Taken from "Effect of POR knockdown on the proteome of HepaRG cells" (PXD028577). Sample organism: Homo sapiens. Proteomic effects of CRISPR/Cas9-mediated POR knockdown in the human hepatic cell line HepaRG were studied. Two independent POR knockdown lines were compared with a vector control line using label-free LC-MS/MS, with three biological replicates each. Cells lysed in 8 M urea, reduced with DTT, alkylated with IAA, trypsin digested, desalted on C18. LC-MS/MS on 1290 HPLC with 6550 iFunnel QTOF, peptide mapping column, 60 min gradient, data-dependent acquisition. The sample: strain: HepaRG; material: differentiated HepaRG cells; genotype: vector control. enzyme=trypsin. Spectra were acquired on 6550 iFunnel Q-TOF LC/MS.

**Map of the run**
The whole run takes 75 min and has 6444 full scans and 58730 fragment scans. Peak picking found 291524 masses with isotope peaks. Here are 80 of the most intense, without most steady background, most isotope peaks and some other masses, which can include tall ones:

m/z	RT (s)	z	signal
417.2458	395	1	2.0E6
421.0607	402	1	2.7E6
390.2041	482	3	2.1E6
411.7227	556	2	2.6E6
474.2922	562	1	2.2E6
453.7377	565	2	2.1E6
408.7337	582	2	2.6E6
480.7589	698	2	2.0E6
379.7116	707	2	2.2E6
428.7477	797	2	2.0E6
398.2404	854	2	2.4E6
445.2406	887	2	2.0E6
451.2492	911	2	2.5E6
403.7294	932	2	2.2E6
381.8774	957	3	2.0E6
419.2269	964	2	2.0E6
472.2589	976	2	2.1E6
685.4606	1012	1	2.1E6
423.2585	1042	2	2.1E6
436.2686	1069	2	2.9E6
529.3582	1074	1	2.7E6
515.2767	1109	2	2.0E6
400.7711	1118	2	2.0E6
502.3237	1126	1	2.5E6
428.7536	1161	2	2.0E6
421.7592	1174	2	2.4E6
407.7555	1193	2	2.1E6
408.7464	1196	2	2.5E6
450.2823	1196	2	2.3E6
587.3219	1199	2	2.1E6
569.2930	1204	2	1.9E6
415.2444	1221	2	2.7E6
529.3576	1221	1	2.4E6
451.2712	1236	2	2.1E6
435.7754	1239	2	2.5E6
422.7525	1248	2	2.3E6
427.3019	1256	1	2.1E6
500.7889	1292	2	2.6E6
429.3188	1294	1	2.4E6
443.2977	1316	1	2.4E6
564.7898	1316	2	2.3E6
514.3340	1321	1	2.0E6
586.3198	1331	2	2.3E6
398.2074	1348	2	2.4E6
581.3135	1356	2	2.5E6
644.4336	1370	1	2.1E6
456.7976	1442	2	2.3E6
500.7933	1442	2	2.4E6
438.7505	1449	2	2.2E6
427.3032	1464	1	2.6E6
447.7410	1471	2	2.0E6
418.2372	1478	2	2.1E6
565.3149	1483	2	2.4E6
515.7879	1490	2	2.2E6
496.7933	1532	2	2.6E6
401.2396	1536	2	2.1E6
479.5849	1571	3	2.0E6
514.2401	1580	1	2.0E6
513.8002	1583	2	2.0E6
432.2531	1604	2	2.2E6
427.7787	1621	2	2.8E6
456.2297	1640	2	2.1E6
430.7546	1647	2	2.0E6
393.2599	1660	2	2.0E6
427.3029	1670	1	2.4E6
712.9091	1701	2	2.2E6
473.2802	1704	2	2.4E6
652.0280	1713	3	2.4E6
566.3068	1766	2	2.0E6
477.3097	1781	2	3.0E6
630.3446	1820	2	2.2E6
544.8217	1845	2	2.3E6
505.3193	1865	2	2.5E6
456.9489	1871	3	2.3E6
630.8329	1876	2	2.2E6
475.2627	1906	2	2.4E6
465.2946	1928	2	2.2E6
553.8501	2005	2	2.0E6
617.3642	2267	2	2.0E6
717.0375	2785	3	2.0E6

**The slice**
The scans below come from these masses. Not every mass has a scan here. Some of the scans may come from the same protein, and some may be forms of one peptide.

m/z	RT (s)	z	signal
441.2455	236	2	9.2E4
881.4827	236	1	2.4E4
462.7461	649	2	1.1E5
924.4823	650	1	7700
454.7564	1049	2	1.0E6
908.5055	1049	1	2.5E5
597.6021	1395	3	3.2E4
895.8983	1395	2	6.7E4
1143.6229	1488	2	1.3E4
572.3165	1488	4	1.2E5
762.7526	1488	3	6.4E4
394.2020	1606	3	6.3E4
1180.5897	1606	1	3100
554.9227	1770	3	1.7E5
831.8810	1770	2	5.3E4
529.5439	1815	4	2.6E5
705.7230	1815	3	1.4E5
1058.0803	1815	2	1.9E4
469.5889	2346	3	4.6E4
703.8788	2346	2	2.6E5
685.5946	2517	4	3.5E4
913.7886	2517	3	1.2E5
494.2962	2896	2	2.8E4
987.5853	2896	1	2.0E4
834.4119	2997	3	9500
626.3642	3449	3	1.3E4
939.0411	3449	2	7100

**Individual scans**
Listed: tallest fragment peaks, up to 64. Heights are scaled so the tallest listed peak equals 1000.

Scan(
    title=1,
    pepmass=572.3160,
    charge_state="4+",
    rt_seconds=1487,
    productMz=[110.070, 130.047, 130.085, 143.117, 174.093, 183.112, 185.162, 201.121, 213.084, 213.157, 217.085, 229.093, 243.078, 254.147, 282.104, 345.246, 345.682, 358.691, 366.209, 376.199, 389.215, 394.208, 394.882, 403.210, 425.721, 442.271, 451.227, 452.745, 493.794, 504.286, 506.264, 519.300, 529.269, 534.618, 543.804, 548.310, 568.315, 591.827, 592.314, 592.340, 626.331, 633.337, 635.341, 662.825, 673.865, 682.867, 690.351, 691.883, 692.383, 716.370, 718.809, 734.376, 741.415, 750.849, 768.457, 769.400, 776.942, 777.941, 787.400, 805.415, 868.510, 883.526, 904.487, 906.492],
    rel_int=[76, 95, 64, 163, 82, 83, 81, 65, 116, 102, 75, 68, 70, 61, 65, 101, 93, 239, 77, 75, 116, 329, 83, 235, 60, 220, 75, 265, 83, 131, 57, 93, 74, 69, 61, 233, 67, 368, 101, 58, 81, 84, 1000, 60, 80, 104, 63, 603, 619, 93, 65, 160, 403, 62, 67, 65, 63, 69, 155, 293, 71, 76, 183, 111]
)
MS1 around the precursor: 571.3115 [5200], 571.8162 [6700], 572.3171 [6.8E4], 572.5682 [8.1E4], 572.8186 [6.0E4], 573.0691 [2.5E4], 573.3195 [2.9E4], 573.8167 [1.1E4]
Ions assigned:
345.246 → y3
883.526 → y8
442.271 → y8 2+
548.310 → y10 2+
591.827 → y11 2+
394.882 → y11 3+
635.341 → y12 2+
691.883 → y13 2+
741.415 → y14 2+
776.942 → y15 2+
504.286 → b5
633.337 → b6
734.376 → b7
805.415 → b8
403.210 → b8 2+
904.487 → b9
452.745 → b9 2+
130.085 → y1-NH3
768.457 → y7-H2O
626.331 → y12-H2O 2+
682.867 → y13-H2O 2+
716.370 → b7-H2O
358.691 → b7-H2O 2+
787.400 → b8-H2O
394.208 → b8-H2O 2+
543.804 → b11-H2O 2+
183.112 → int. IS-H2O
185.162 → int. VI-CO
201.121 → int. IS
213.084 → int. PD
213.157 → int. VI
110.070 → Imm-H
692.383 → y13 2+ iso1
Possible sequences:
- HPAVVETAVISSPDPVRGEVVK (90%)

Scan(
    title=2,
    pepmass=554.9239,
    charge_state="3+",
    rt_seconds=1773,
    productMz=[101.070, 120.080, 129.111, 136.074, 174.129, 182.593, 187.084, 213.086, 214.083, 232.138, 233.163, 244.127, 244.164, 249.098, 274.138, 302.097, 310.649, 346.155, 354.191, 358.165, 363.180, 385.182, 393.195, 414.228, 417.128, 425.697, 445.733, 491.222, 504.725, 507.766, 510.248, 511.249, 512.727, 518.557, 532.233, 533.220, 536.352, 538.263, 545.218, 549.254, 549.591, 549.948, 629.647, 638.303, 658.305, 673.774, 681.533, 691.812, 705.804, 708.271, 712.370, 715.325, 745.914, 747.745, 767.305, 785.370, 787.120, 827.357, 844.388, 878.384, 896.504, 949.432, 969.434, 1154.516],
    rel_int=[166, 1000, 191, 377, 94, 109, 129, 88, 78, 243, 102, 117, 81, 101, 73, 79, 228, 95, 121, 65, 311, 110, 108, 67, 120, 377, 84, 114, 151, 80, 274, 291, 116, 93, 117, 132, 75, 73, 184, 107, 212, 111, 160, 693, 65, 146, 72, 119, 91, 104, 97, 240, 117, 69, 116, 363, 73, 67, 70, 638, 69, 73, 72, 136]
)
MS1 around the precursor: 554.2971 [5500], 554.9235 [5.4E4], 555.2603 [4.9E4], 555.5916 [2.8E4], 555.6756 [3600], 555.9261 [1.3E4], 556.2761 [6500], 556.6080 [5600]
Ions assigned:
232.138 → y2
363.180 → y3
510.248 → y4
638.303 → y5
785.370 → y6
393.195 → y6 2+
414.228 → b4
658.305 → b6
715.325 → b7
358.165 → b7 2+
878.384 → b8
346.155 → y3-NH3
673.774 → y11-H2O 2+
504.725 → b9-NH3 2+
549.254 → p-NH3 3+
244.127 → int. KD
302.097 → int. EDG
101.070 → Imm-Q
120.080 → Imm-F
129.111 → Imm-R
136.074 → Imm-Y
549.591 → p-NH3 3+ iso1
Possible sequences:
- GIKDEDGYFQFMGR (99%)

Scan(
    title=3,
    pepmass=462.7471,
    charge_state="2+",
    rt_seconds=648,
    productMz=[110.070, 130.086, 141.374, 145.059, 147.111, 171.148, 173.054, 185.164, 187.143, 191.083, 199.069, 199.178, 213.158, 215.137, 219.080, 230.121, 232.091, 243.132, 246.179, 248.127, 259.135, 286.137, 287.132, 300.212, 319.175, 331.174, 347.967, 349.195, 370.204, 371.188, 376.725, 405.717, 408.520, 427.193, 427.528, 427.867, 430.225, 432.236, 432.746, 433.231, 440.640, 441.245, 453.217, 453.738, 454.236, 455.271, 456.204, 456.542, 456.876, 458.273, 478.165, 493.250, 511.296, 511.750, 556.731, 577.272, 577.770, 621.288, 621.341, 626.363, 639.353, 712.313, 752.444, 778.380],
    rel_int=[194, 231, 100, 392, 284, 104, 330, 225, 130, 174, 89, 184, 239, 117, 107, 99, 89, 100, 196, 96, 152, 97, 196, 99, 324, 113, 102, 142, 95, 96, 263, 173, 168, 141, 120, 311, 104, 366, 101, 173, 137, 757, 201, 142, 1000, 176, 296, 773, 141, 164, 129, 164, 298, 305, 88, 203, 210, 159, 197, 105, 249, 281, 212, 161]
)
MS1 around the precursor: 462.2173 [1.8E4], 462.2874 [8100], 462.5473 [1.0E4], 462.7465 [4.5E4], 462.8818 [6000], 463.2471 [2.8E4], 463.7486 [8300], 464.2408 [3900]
Ions assigned:
147.111 → y1
246.179 → y2
511.296 → y4
639.353 → y5
752.444 → y6
376.725 → y6 2+
173.054 → b1
286.137 → b2
778.380 → b6
130.086 → y1-NH3
145.059 → a1
453.738 → p-H2O 2+
454.236 → p-NH3 2+
370.204 → int. LQQ
493.250 → int. QQHV
110.070 → Imm-H
Possible sequences:
- (carb)-ELQQHVK (90%)

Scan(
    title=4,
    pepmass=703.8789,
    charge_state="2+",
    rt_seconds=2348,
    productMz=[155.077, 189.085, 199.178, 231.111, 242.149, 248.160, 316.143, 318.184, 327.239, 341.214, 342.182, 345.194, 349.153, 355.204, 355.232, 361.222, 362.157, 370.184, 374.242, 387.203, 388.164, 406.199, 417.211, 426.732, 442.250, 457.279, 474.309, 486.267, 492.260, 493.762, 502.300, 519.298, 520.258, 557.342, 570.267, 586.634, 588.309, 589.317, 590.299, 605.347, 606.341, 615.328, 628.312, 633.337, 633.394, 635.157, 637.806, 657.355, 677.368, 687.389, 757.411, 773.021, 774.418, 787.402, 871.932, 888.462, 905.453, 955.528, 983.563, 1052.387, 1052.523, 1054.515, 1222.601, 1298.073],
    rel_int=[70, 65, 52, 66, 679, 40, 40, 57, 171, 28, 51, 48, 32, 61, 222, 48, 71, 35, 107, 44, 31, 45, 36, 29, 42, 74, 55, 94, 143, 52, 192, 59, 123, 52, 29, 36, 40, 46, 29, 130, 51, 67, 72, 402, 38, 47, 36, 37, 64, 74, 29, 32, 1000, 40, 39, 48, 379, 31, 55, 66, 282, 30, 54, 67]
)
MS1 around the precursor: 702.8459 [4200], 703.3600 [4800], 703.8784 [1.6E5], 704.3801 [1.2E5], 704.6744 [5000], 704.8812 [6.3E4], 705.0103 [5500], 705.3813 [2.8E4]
Ions assigned:
519.298 → y4
677.368 → y6
774.418 → y7
905.453 → y8
1052.523 → y9
242.149 → b3
355.232 → b4
502.300 → b5
633.337 → b6
888.462 → b9
615.328 → b6-H2O
327.239 → a4
474.309 → a5
605.347 → a6
374.242 → int. LIF
628.312 → int. PGTIQM
Possible sequences:
- AGLIFMPGTIQMK (99%)

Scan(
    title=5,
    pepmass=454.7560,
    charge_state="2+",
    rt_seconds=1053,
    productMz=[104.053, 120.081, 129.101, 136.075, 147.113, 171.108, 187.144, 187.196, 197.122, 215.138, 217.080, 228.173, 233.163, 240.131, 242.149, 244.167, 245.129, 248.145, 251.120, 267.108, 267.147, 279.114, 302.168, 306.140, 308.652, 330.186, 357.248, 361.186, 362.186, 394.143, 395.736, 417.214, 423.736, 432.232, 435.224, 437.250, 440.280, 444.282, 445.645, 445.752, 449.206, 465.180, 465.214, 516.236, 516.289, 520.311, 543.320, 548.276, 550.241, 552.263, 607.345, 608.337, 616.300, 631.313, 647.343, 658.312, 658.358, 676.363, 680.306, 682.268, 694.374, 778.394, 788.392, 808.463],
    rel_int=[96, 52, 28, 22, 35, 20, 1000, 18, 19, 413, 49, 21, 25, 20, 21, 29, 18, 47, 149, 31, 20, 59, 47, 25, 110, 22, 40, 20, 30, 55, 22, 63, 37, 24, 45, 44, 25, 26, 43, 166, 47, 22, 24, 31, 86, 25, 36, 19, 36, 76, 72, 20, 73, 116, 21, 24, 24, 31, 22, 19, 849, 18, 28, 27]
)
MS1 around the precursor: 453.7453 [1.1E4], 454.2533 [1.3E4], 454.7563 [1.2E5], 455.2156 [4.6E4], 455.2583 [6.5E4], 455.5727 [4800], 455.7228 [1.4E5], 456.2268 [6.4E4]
Ions assigned:
147.113 → y1
357.248 → y3
520.311 → y4
607.345 → y5
694.374 → y6
215.138 → b2
302.168 → b3
552.263 → b5
129.101 → y1-H2O
676.363 → y6-H2O
631.313 → b6-H2O
187.144 → a2
445.752 → p-H2O 2+
136.075 → Imm-Y
Possible sequences:
- TLSSYPIK (99%)

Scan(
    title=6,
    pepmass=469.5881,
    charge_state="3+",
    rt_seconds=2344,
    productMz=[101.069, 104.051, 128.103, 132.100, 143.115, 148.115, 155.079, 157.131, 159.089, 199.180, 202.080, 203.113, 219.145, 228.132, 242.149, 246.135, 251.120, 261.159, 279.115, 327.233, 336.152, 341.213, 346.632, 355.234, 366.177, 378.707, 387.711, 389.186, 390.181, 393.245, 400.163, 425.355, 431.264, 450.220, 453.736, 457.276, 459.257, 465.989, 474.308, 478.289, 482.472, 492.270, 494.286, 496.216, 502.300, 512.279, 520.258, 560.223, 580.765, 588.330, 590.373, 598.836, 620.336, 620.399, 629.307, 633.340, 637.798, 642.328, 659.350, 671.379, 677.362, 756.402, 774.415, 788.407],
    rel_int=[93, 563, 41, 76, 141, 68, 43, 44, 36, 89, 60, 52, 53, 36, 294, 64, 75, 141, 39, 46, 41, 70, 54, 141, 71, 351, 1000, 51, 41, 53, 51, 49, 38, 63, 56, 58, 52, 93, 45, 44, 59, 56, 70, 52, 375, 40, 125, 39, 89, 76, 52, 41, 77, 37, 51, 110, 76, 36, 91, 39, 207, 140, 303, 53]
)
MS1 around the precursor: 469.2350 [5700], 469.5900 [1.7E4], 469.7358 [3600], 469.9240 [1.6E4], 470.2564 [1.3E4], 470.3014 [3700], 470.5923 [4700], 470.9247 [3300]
The same neutral mass as scan 4, in a different charge state and at about the same time. The peaks in common include scan 4's b3, b4, b5, b6, y6 and y7.
Ions assigned:
620.336 → y5
677.362 → y6
774.415 → y7
387.711 → y7 2+
242.149 → b3
355.234 → b4
502.300 → b5
633.340 → b6
389.186 → y3-NH3
659.350 → y6-H2O
756.402 → y7-H2O
378.707 → y7-H2O 2+
101.069 → a2
474.308 → a5
251.120 → int. FM-CO
261.159 → int. IF
279.115 → int. FM
431.264 → int. GLIF
104.051 → Imm-M
Possible sequences:
- AGLIFMPGTIQMK (99%)

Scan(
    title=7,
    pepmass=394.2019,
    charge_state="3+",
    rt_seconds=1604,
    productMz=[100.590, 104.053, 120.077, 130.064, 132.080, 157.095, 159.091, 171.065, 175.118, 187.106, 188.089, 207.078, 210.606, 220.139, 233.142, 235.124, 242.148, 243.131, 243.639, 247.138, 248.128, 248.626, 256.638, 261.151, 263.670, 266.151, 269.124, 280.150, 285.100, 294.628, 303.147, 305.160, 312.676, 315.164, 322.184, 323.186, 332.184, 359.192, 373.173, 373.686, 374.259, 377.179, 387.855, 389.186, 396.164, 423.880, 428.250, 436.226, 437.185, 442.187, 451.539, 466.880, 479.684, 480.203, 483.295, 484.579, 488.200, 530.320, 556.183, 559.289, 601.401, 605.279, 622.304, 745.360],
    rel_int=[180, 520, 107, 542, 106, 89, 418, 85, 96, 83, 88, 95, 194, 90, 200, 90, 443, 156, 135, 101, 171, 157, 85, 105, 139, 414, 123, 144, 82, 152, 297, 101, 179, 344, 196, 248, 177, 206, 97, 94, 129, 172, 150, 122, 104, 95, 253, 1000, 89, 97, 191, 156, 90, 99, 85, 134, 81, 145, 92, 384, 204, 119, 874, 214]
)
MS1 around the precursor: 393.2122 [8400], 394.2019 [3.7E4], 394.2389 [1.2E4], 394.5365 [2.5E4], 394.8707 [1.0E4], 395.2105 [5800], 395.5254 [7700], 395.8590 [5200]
Ions assigned:
175.118 → y1
322.184 → y2
436.226 → y3
622.304 → y4
377.179 → y5 2+
315.164 → b3
428.250 → b4
559.289 → b5
280.150 → b5 2+
745.360 → b6
305.160 → y2-NH3
605.279 → y4-NH3
303.147 → y4-NH3 2+
243.131 → int. EL
104.053 → Imm-M
120.077 → Imm-F
159.091 → Imm-W
Possible sequences:
- GKELMWNFR (99%)

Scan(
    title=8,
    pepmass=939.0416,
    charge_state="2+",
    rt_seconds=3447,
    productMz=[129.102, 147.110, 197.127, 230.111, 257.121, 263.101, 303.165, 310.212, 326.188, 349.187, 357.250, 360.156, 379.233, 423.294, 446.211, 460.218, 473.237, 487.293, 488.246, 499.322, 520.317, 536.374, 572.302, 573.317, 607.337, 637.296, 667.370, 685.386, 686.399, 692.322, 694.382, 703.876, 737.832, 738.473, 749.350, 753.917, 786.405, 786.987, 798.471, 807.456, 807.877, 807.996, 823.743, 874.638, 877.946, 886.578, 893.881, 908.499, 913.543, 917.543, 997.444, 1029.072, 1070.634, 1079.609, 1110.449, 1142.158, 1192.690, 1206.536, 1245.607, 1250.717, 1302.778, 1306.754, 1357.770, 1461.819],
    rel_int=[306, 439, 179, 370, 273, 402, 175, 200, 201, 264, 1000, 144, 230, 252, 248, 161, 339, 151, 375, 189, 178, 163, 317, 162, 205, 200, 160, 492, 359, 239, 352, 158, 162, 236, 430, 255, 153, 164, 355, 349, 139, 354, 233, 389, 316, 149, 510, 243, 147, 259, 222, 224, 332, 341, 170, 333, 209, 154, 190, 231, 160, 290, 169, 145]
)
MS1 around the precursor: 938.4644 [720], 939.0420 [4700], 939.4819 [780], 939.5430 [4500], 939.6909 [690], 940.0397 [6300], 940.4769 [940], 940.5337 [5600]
Against scan 5, the neutral mass is about 968.57 Da heavier. The peaks in common include that scan's y1, y3, y4, y5 and y6.
Ions assigned:
147.110 → y1
357.250 → y3
520.317 → y4
607.337 → y5
694.382 → y6
807.456 → y7
908.499 → y8
1079.609 → y9
1192.690 → y10
807.996 → y14 2+
263.101 → b2
360.156 → b3
473.237 → b4
572.302 → b5
685.386 → b6
798.471 → b7
1070.634 → b9
1357.770 → b12
129.102 → y1-H2O
667.370 → b6-H2O
310.212 → int. PLV
423.294 → int. PLVI
499.322 → int. ILK(carb)T
Possible sequences:
- FDPLVILK(carb)TLSSYPIK (85%)

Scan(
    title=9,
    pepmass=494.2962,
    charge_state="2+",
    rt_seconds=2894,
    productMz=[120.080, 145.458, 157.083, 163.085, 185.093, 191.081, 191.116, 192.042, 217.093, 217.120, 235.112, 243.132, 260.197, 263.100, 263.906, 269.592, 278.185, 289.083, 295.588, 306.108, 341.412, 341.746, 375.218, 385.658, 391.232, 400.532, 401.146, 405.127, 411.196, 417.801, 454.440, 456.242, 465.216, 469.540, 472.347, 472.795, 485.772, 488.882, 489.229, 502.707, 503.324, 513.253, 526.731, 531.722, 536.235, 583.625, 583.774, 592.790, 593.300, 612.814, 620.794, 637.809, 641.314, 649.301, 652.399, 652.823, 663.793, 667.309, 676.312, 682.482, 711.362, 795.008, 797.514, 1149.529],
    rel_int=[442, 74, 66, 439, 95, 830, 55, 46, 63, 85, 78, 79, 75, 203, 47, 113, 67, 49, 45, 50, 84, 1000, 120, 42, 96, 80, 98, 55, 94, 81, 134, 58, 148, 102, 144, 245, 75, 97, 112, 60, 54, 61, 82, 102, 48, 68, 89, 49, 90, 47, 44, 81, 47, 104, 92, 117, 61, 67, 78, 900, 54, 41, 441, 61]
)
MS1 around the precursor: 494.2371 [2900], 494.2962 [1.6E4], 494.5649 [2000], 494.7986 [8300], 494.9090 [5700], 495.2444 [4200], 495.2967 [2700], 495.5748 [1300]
Ions assigned:
260.197 → y2
472.347 → y4
682.482 → y6
341.746 → y6 2+
797.514 → y7
191.081 → b1
306.108 → b2
163.085 → a1
120.080 → Imm-F
Possible sequences:
- (carb)-FDPLVILK (85%)

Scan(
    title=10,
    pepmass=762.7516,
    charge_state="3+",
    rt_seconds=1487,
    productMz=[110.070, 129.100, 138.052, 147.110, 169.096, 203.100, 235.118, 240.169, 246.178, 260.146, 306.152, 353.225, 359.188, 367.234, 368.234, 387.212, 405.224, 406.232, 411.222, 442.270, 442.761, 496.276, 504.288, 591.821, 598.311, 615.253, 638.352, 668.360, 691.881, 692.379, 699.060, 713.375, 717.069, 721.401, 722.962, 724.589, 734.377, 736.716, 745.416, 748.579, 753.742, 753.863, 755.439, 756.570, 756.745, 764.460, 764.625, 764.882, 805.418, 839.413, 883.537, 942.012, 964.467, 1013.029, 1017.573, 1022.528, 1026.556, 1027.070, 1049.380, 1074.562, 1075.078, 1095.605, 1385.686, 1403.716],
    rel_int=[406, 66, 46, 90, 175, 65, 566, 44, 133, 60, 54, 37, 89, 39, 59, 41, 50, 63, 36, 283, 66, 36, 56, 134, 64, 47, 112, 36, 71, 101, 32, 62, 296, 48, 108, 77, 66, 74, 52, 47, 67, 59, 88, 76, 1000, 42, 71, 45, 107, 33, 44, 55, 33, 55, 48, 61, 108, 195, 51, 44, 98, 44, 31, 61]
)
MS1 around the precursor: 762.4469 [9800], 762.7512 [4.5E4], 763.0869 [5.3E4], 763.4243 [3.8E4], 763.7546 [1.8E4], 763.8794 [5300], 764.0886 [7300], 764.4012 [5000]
The same neutral mass as scan 1, in a different charge state and at about the same time. Shared peaks include that scan's b5, b7, b8, y8, y8 2+, y11 2+ and y13 2+.
Ions assigned:
147.110 → y1
246.178 → y2
883.537 → y8
442.270 → y8 2+
1095.605 → y10
591.821 → y11 2+
691.881 → y13 2+
1026.556 → y20 2+
1075.078 → y21 2+
235.118 → b2
306.152 → b3
405.224 → b4
504.288 → b5
734.377 → b7
805.418 → b8
1017.573 → b10
1403.716 → b14
129.100 → y1-H2O
387.212 → b4-H2O
1385.686 → b14-H2O
756.745 → p-H2O 3+
169.096 → int. PA
353.225 → int. PVR
367.234 → int. PAVV
496.276 → int. PAVVE
110.070 → Imm-H
692.379 → y13 2+ iso1
Possible sequences:
- HPAVVETAVISSPDPVRGEVVK (99%)

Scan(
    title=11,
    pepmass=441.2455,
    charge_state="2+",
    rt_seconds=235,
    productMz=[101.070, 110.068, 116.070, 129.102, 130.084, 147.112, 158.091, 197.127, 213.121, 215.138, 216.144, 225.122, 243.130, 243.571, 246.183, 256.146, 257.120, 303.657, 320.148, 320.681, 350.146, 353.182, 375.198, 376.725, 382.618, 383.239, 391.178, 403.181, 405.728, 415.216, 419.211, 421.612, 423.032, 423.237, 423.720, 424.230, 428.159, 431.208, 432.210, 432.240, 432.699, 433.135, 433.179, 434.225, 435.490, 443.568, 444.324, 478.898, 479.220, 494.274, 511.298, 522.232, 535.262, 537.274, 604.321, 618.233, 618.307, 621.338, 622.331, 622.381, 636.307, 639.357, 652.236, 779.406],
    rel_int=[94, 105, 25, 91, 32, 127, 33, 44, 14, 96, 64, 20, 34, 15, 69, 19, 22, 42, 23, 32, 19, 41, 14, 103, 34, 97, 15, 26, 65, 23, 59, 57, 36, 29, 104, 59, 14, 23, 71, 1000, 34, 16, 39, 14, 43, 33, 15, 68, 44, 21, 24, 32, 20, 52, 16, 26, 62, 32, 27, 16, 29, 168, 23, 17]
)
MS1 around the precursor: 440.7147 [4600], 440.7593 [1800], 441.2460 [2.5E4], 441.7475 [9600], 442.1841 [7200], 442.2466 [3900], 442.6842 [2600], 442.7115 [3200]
Compared with scan 3, this peptide measures about 43.00 Da lighter. Shared peaks include scan 3's y1, y2, y4, y5 and y6 2+. Moved by the same mass: that scan's b2 to 243.130.
Ions assigned:
147.112 → y1
246.183 → y2
383.239 → y3
511.298 → y4
639.357 → y5
376.725 → y6 2+
243.130 → b2
636.307 → b5
129.102 → y1-H2O
130.084 → y1-NH3
494.274 → y4-NH3
622.331 → y5-NH3
225.122 → b2-H2O
353.182 → b3-H2O
618.307 → b5-H2O
215.138 → a2
432.240 → p-H2O 2+
101.070 → Imm-Q
110.068 → Imm-H
Possible sequences:
- ELQQHVK (99%)

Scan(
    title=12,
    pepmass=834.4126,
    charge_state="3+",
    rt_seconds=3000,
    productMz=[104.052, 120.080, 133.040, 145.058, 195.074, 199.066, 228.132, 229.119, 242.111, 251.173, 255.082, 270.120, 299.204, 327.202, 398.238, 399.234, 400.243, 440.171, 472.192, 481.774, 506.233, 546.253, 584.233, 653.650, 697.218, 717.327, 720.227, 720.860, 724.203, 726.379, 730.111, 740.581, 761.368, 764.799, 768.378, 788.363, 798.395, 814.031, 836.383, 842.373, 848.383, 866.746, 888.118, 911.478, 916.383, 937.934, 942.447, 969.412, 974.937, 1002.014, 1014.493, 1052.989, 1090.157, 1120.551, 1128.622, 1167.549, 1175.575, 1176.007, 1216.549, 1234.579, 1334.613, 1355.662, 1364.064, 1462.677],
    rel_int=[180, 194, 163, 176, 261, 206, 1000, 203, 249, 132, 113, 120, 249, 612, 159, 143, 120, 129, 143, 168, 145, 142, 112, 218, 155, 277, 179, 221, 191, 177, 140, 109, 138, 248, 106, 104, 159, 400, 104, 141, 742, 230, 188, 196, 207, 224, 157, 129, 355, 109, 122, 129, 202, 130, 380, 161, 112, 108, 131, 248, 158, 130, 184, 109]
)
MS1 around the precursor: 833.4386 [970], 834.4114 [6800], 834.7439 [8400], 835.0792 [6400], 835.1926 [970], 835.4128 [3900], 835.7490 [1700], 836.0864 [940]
Ions assigned:
848.383 → y7
1234.579 → y11
1462.677 → y13
228.132 → b2
327.202 → b3
398.238 → b4
798.395 → b8
911.478 → b9
1216.549 → y11-H2O
299.204 → a3
Possible sequences:
- (carb)-AIVAGDEVIQEVDTVASEC(cam)PSLR (40%)

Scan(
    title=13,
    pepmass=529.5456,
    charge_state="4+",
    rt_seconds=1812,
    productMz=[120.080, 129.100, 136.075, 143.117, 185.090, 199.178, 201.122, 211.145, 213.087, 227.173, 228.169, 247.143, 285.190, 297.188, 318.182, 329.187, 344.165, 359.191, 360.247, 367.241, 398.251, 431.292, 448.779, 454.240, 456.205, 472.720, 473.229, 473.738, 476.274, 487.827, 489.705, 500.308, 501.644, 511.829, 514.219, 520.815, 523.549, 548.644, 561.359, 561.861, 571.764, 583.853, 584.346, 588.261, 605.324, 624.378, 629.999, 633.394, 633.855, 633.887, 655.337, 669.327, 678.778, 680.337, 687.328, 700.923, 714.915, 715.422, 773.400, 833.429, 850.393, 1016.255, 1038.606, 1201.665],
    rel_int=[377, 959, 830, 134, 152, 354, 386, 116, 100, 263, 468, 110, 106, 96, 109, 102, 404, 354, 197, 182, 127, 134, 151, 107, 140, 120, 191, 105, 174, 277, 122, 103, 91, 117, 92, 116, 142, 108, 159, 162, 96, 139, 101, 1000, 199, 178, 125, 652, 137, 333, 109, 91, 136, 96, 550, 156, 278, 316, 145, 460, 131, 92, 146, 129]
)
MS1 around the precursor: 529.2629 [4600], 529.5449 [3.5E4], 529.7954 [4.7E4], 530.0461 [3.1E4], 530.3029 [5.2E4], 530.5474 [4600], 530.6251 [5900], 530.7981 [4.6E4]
Ions assigned:
359.191 → y3
473.229 → y4
588.261 → y5
687.328 → y6
344.165 → y6 2+
850.393 → y7
629.999 → y17 3+
228.169 → b2
431.292 → b8 2+
487.827 → b9 2+
561.359 → b10 2+
633.394 → b12 2+
714.915 → b13 2+
129.100 → y1-H2O
456.205 → y4-NH3
669.327 → y6-H2O
211.145 → b2-NH3
624.378 → b12-H2O 2+
185.090 → int. PD-CO
213.087 → int. PD
318.182 → int. GIF
367.241 → int. PIR
120.080 → Imm-F
136.075 → Imm-Y
561.861 → b10 2+ iso1
715.422 → b13 2+ iso1
Possible sequences:
- VKPIRPIGIFSGYVDNPDK (99%)

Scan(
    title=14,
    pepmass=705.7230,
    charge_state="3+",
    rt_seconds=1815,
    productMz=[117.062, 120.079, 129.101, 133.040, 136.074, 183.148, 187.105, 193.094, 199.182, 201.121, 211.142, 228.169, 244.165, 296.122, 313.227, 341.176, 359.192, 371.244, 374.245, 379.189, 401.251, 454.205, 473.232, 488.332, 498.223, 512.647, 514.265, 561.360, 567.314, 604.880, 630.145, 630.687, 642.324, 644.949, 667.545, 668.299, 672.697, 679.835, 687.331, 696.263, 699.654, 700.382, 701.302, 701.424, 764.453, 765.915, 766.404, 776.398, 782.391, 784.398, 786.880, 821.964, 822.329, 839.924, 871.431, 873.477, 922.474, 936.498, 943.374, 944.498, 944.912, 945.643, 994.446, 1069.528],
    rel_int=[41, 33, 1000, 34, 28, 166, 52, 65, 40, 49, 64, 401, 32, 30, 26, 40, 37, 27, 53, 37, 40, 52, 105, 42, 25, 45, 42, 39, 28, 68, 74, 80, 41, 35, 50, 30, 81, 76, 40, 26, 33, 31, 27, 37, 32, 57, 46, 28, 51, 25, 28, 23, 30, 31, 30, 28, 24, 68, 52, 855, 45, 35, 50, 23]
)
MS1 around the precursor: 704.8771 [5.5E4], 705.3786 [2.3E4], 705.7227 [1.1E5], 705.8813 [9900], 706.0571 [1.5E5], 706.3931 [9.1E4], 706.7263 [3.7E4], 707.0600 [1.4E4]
The same neutral mass as scan 13, at another charge and at about the same time. Shared peaks include that scan's b2, b10 2+, y3, y4 and y6.
Ions assigned:
359.192 → y3
473.232 → y4
687.331 → y6
454.205 → y8 2+
994.446 → y9
944.498 → y17 2+
672.697 → y18 3+
228.169 → b2
561.360 → b10 2+
604.880 → b11 2+
764.453 → b14 2+
821.964 → b15 2+
129.101 → y1-H2O
341.176 → y3-H2O
211.142 → b2-NH3
120.079 → Imm-F
136.074 → Imm-Y
Possible sequences:
- VKPIRPIGIFSGYVDNPDK (90%)

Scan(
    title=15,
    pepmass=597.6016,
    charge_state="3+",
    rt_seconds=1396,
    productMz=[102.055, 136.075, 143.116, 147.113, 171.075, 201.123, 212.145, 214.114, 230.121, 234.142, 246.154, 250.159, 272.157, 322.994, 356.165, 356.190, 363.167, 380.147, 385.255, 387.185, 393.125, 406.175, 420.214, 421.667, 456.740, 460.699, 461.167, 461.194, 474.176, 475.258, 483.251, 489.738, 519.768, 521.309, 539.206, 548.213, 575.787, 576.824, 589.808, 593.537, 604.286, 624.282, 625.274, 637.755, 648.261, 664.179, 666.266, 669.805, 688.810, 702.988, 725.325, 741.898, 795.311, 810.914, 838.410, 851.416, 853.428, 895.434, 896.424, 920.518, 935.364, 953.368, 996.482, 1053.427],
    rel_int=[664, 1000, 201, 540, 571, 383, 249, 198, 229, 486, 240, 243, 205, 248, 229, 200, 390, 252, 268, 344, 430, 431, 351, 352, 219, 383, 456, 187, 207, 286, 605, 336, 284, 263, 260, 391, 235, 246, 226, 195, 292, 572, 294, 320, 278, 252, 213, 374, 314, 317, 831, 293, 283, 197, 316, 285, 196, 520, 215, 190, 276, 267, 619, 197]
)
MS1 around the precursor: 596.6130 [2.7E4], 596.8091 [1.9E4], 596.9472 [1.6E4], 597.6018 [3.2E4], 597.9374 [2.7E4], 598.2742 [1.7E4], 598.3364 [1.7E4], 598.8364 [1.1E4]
Ions assigned:
147.113 → y1
234.142 → y2
624.282 → y5
725.325 → y6
363.167 → y6 2+
838.410 → y7
895.434 → y8
996.482 → y9
380.147 → b3
666.266 → b6
795.311 → b7
953.368 → b9
489.738 → y9-H2O 2+
648.261 → b6-H2O
935.364 → b9-H2O
102.055 → a1
272.157 → int. TGL
393.125 → int. TC(cam)M
136.075 → Imm-Y
Possible sequences:
- ESYGQTETGLTC(cam)MVSK (99%)

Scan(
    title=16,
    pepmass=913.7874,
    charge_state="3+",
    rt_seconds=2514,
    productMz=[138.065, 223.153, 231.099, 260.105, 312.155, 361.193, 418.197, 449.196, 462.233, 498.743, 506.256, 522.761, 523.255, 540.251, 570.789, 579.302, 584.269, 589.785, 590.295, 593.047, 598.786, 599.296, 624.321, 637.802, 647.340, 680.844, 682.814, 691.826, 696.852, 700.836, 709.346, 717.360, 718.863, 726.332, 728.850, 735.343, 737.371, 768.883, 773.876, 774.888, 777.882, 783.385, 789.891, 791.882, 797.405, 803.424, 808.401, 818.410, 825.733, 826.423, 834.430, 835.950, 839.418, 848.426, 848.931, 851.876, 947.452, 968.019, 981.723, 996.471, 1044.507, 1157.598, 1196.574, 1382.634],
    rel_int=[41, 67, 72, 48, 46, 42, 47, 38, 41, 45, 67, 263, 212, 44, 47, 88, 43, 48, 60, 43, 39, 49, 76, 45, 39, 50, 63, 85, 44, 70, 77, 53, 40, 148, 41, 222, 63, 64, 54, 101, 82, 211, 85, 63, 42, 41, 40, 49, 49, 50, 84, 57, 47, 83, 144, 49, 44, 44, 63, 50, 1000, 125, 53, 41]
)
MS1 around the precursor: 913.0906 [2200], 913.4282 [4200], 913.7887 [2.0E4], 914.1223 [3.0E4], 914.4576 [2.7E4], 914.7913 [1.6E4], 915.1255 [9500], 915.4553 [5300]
Ions assigned:
361.193 → y2
717.360 → y5
818.410 → y6
947.452 → y7
1044.507 → y8
522.761 → y8 2+
1157.598 → y9
579.302 → y9 2+
737.371 → b6
996.471 → b8
498.743 → b8 2+
1196.574 → b10
1382.634 → b12
691.826 → b12 2+
735.343 → b13 2+
791.882 → b14 2+
848.426 → b15 2+
570.789 → y9-NH3 2+
540.251 → b9-H2O 2+
589.785 → b10-H2O 2+
590.295 → b10-NH3 2+
682.814 → b12-H2O 2+
726.332 → b13-H2O 2+
783.385 → b14-NH3 2+
839.418 → b15-H2O 2+
231.099 → int. ET
260.105 → int. C(cam)V
848.931 → b15 2+ iso1
Possible sequences:
- FPHLQNC(cam)VTVGESLLPETLENWR (99%)

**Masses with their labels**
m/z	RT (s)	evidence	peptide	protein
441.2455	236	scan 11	ELQQHVK	ACSM2A (or a close relative)
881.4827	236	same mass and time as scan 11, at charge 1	ELQQHVK	ACSM2A (or a close relative)
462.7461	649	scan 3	(carb)-ELQQHVK	ACSM2A (or a close relative)
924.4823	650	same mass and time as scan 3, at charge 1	(carb)-ELQQHVK	ACSM2A (or a close relative)
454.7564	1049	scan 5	TLSSYPIK	ACSM2A (or a close relative)
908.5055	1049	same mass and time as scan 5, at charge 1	TLSSYPIK	ACSM2A (or a close relative)
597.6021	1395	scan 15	ESYGQTETGLTC(cam)MVSK	ACSM2A
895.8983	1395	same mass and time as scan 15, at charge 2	ESYGQTETGLTC(cam)MVSK	ACSM2A
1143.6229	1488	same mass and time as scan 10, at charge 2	HPAVVETAVISSPDPVRGEVVK	ACSM2A (or a close relative)
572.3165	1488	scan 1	HPAVVETAVISSPDPVRGEVVK	ACSM2A (or a close relative)
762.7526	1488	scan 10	HPAVVETAVISSPDPVRGEVVK	ACSM2A (or a close relative)
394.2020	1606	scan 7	GKELMWNFR	ACSM2A (or a close relative)
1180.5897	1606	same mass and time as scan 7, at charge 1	GKELMWNFR	ACSM2A (or a close relative)
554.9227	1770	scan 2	GIKDEDGYFQFMGR	ACSM2A (or a close relative)
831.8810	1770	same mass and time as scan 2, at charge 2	GIKDEDGYFQFMGR	ACSM2A (or a close relative)
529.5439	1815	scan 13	VKPIRPIGIFSGYVDNPDK	ACSM2A
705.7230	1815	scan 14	VKPIRPIGIFSGYVDNPDK	ACSM2A
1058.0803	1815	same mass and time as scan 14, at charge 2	VKPIRPIGIFSGYVDNPDK	ACSM2A
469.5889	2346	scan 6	AGLIFMPGTIQMK	ACSM2A (or a close relative)
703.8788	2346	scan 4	AGLIFMPGTIQMK	ACSM2A (or a close relative)
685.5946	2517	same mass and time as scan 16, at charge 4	FPHLQNC(cam)VTVGESLLPETLENWR	ACSM2A
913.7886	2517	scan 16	FPHLQNC(cam)VTVGESLLPETLENWR	ACSM2A
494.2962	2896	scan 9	(carb)-FDPLVILK	ACSM2A (or a close relative)
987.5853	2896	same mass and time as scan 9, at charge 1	(carb)-FDPLVILK	ACSM2A (or a close relative)
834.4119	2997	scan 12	(carb)-AIVAGDEVIQEVDTVASEC(cam)PSLR (only a guess)	ACSM2A (or a close relative), if the peptide is right
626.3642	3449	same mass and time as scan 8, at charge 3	FDPLVILK(carb)TLSSYPIK	ACSM2A (or a close relative)
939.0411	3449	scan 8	FDPLVILK(carb)TLSSYPIK	ACSM2A (or a close relative)

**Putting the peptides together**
- Scans 1, 2, 3, 4, 5, 6, 7, 8, 9, 10, 11, 13, 14, 15 and 16: 11 peptides of Acyl-coenzyme A synthetase ACSM2A, mitochondrial (ACSM2A, Q08AH3). These scans cover residues 76-84, 129-141, 291-306, 328-350, 359-374, 414-432, 448-461, 485-506 and 526-532 of its 577 residues. 8 of the peptides could also come from a close relative. Scan 12 may belong here too.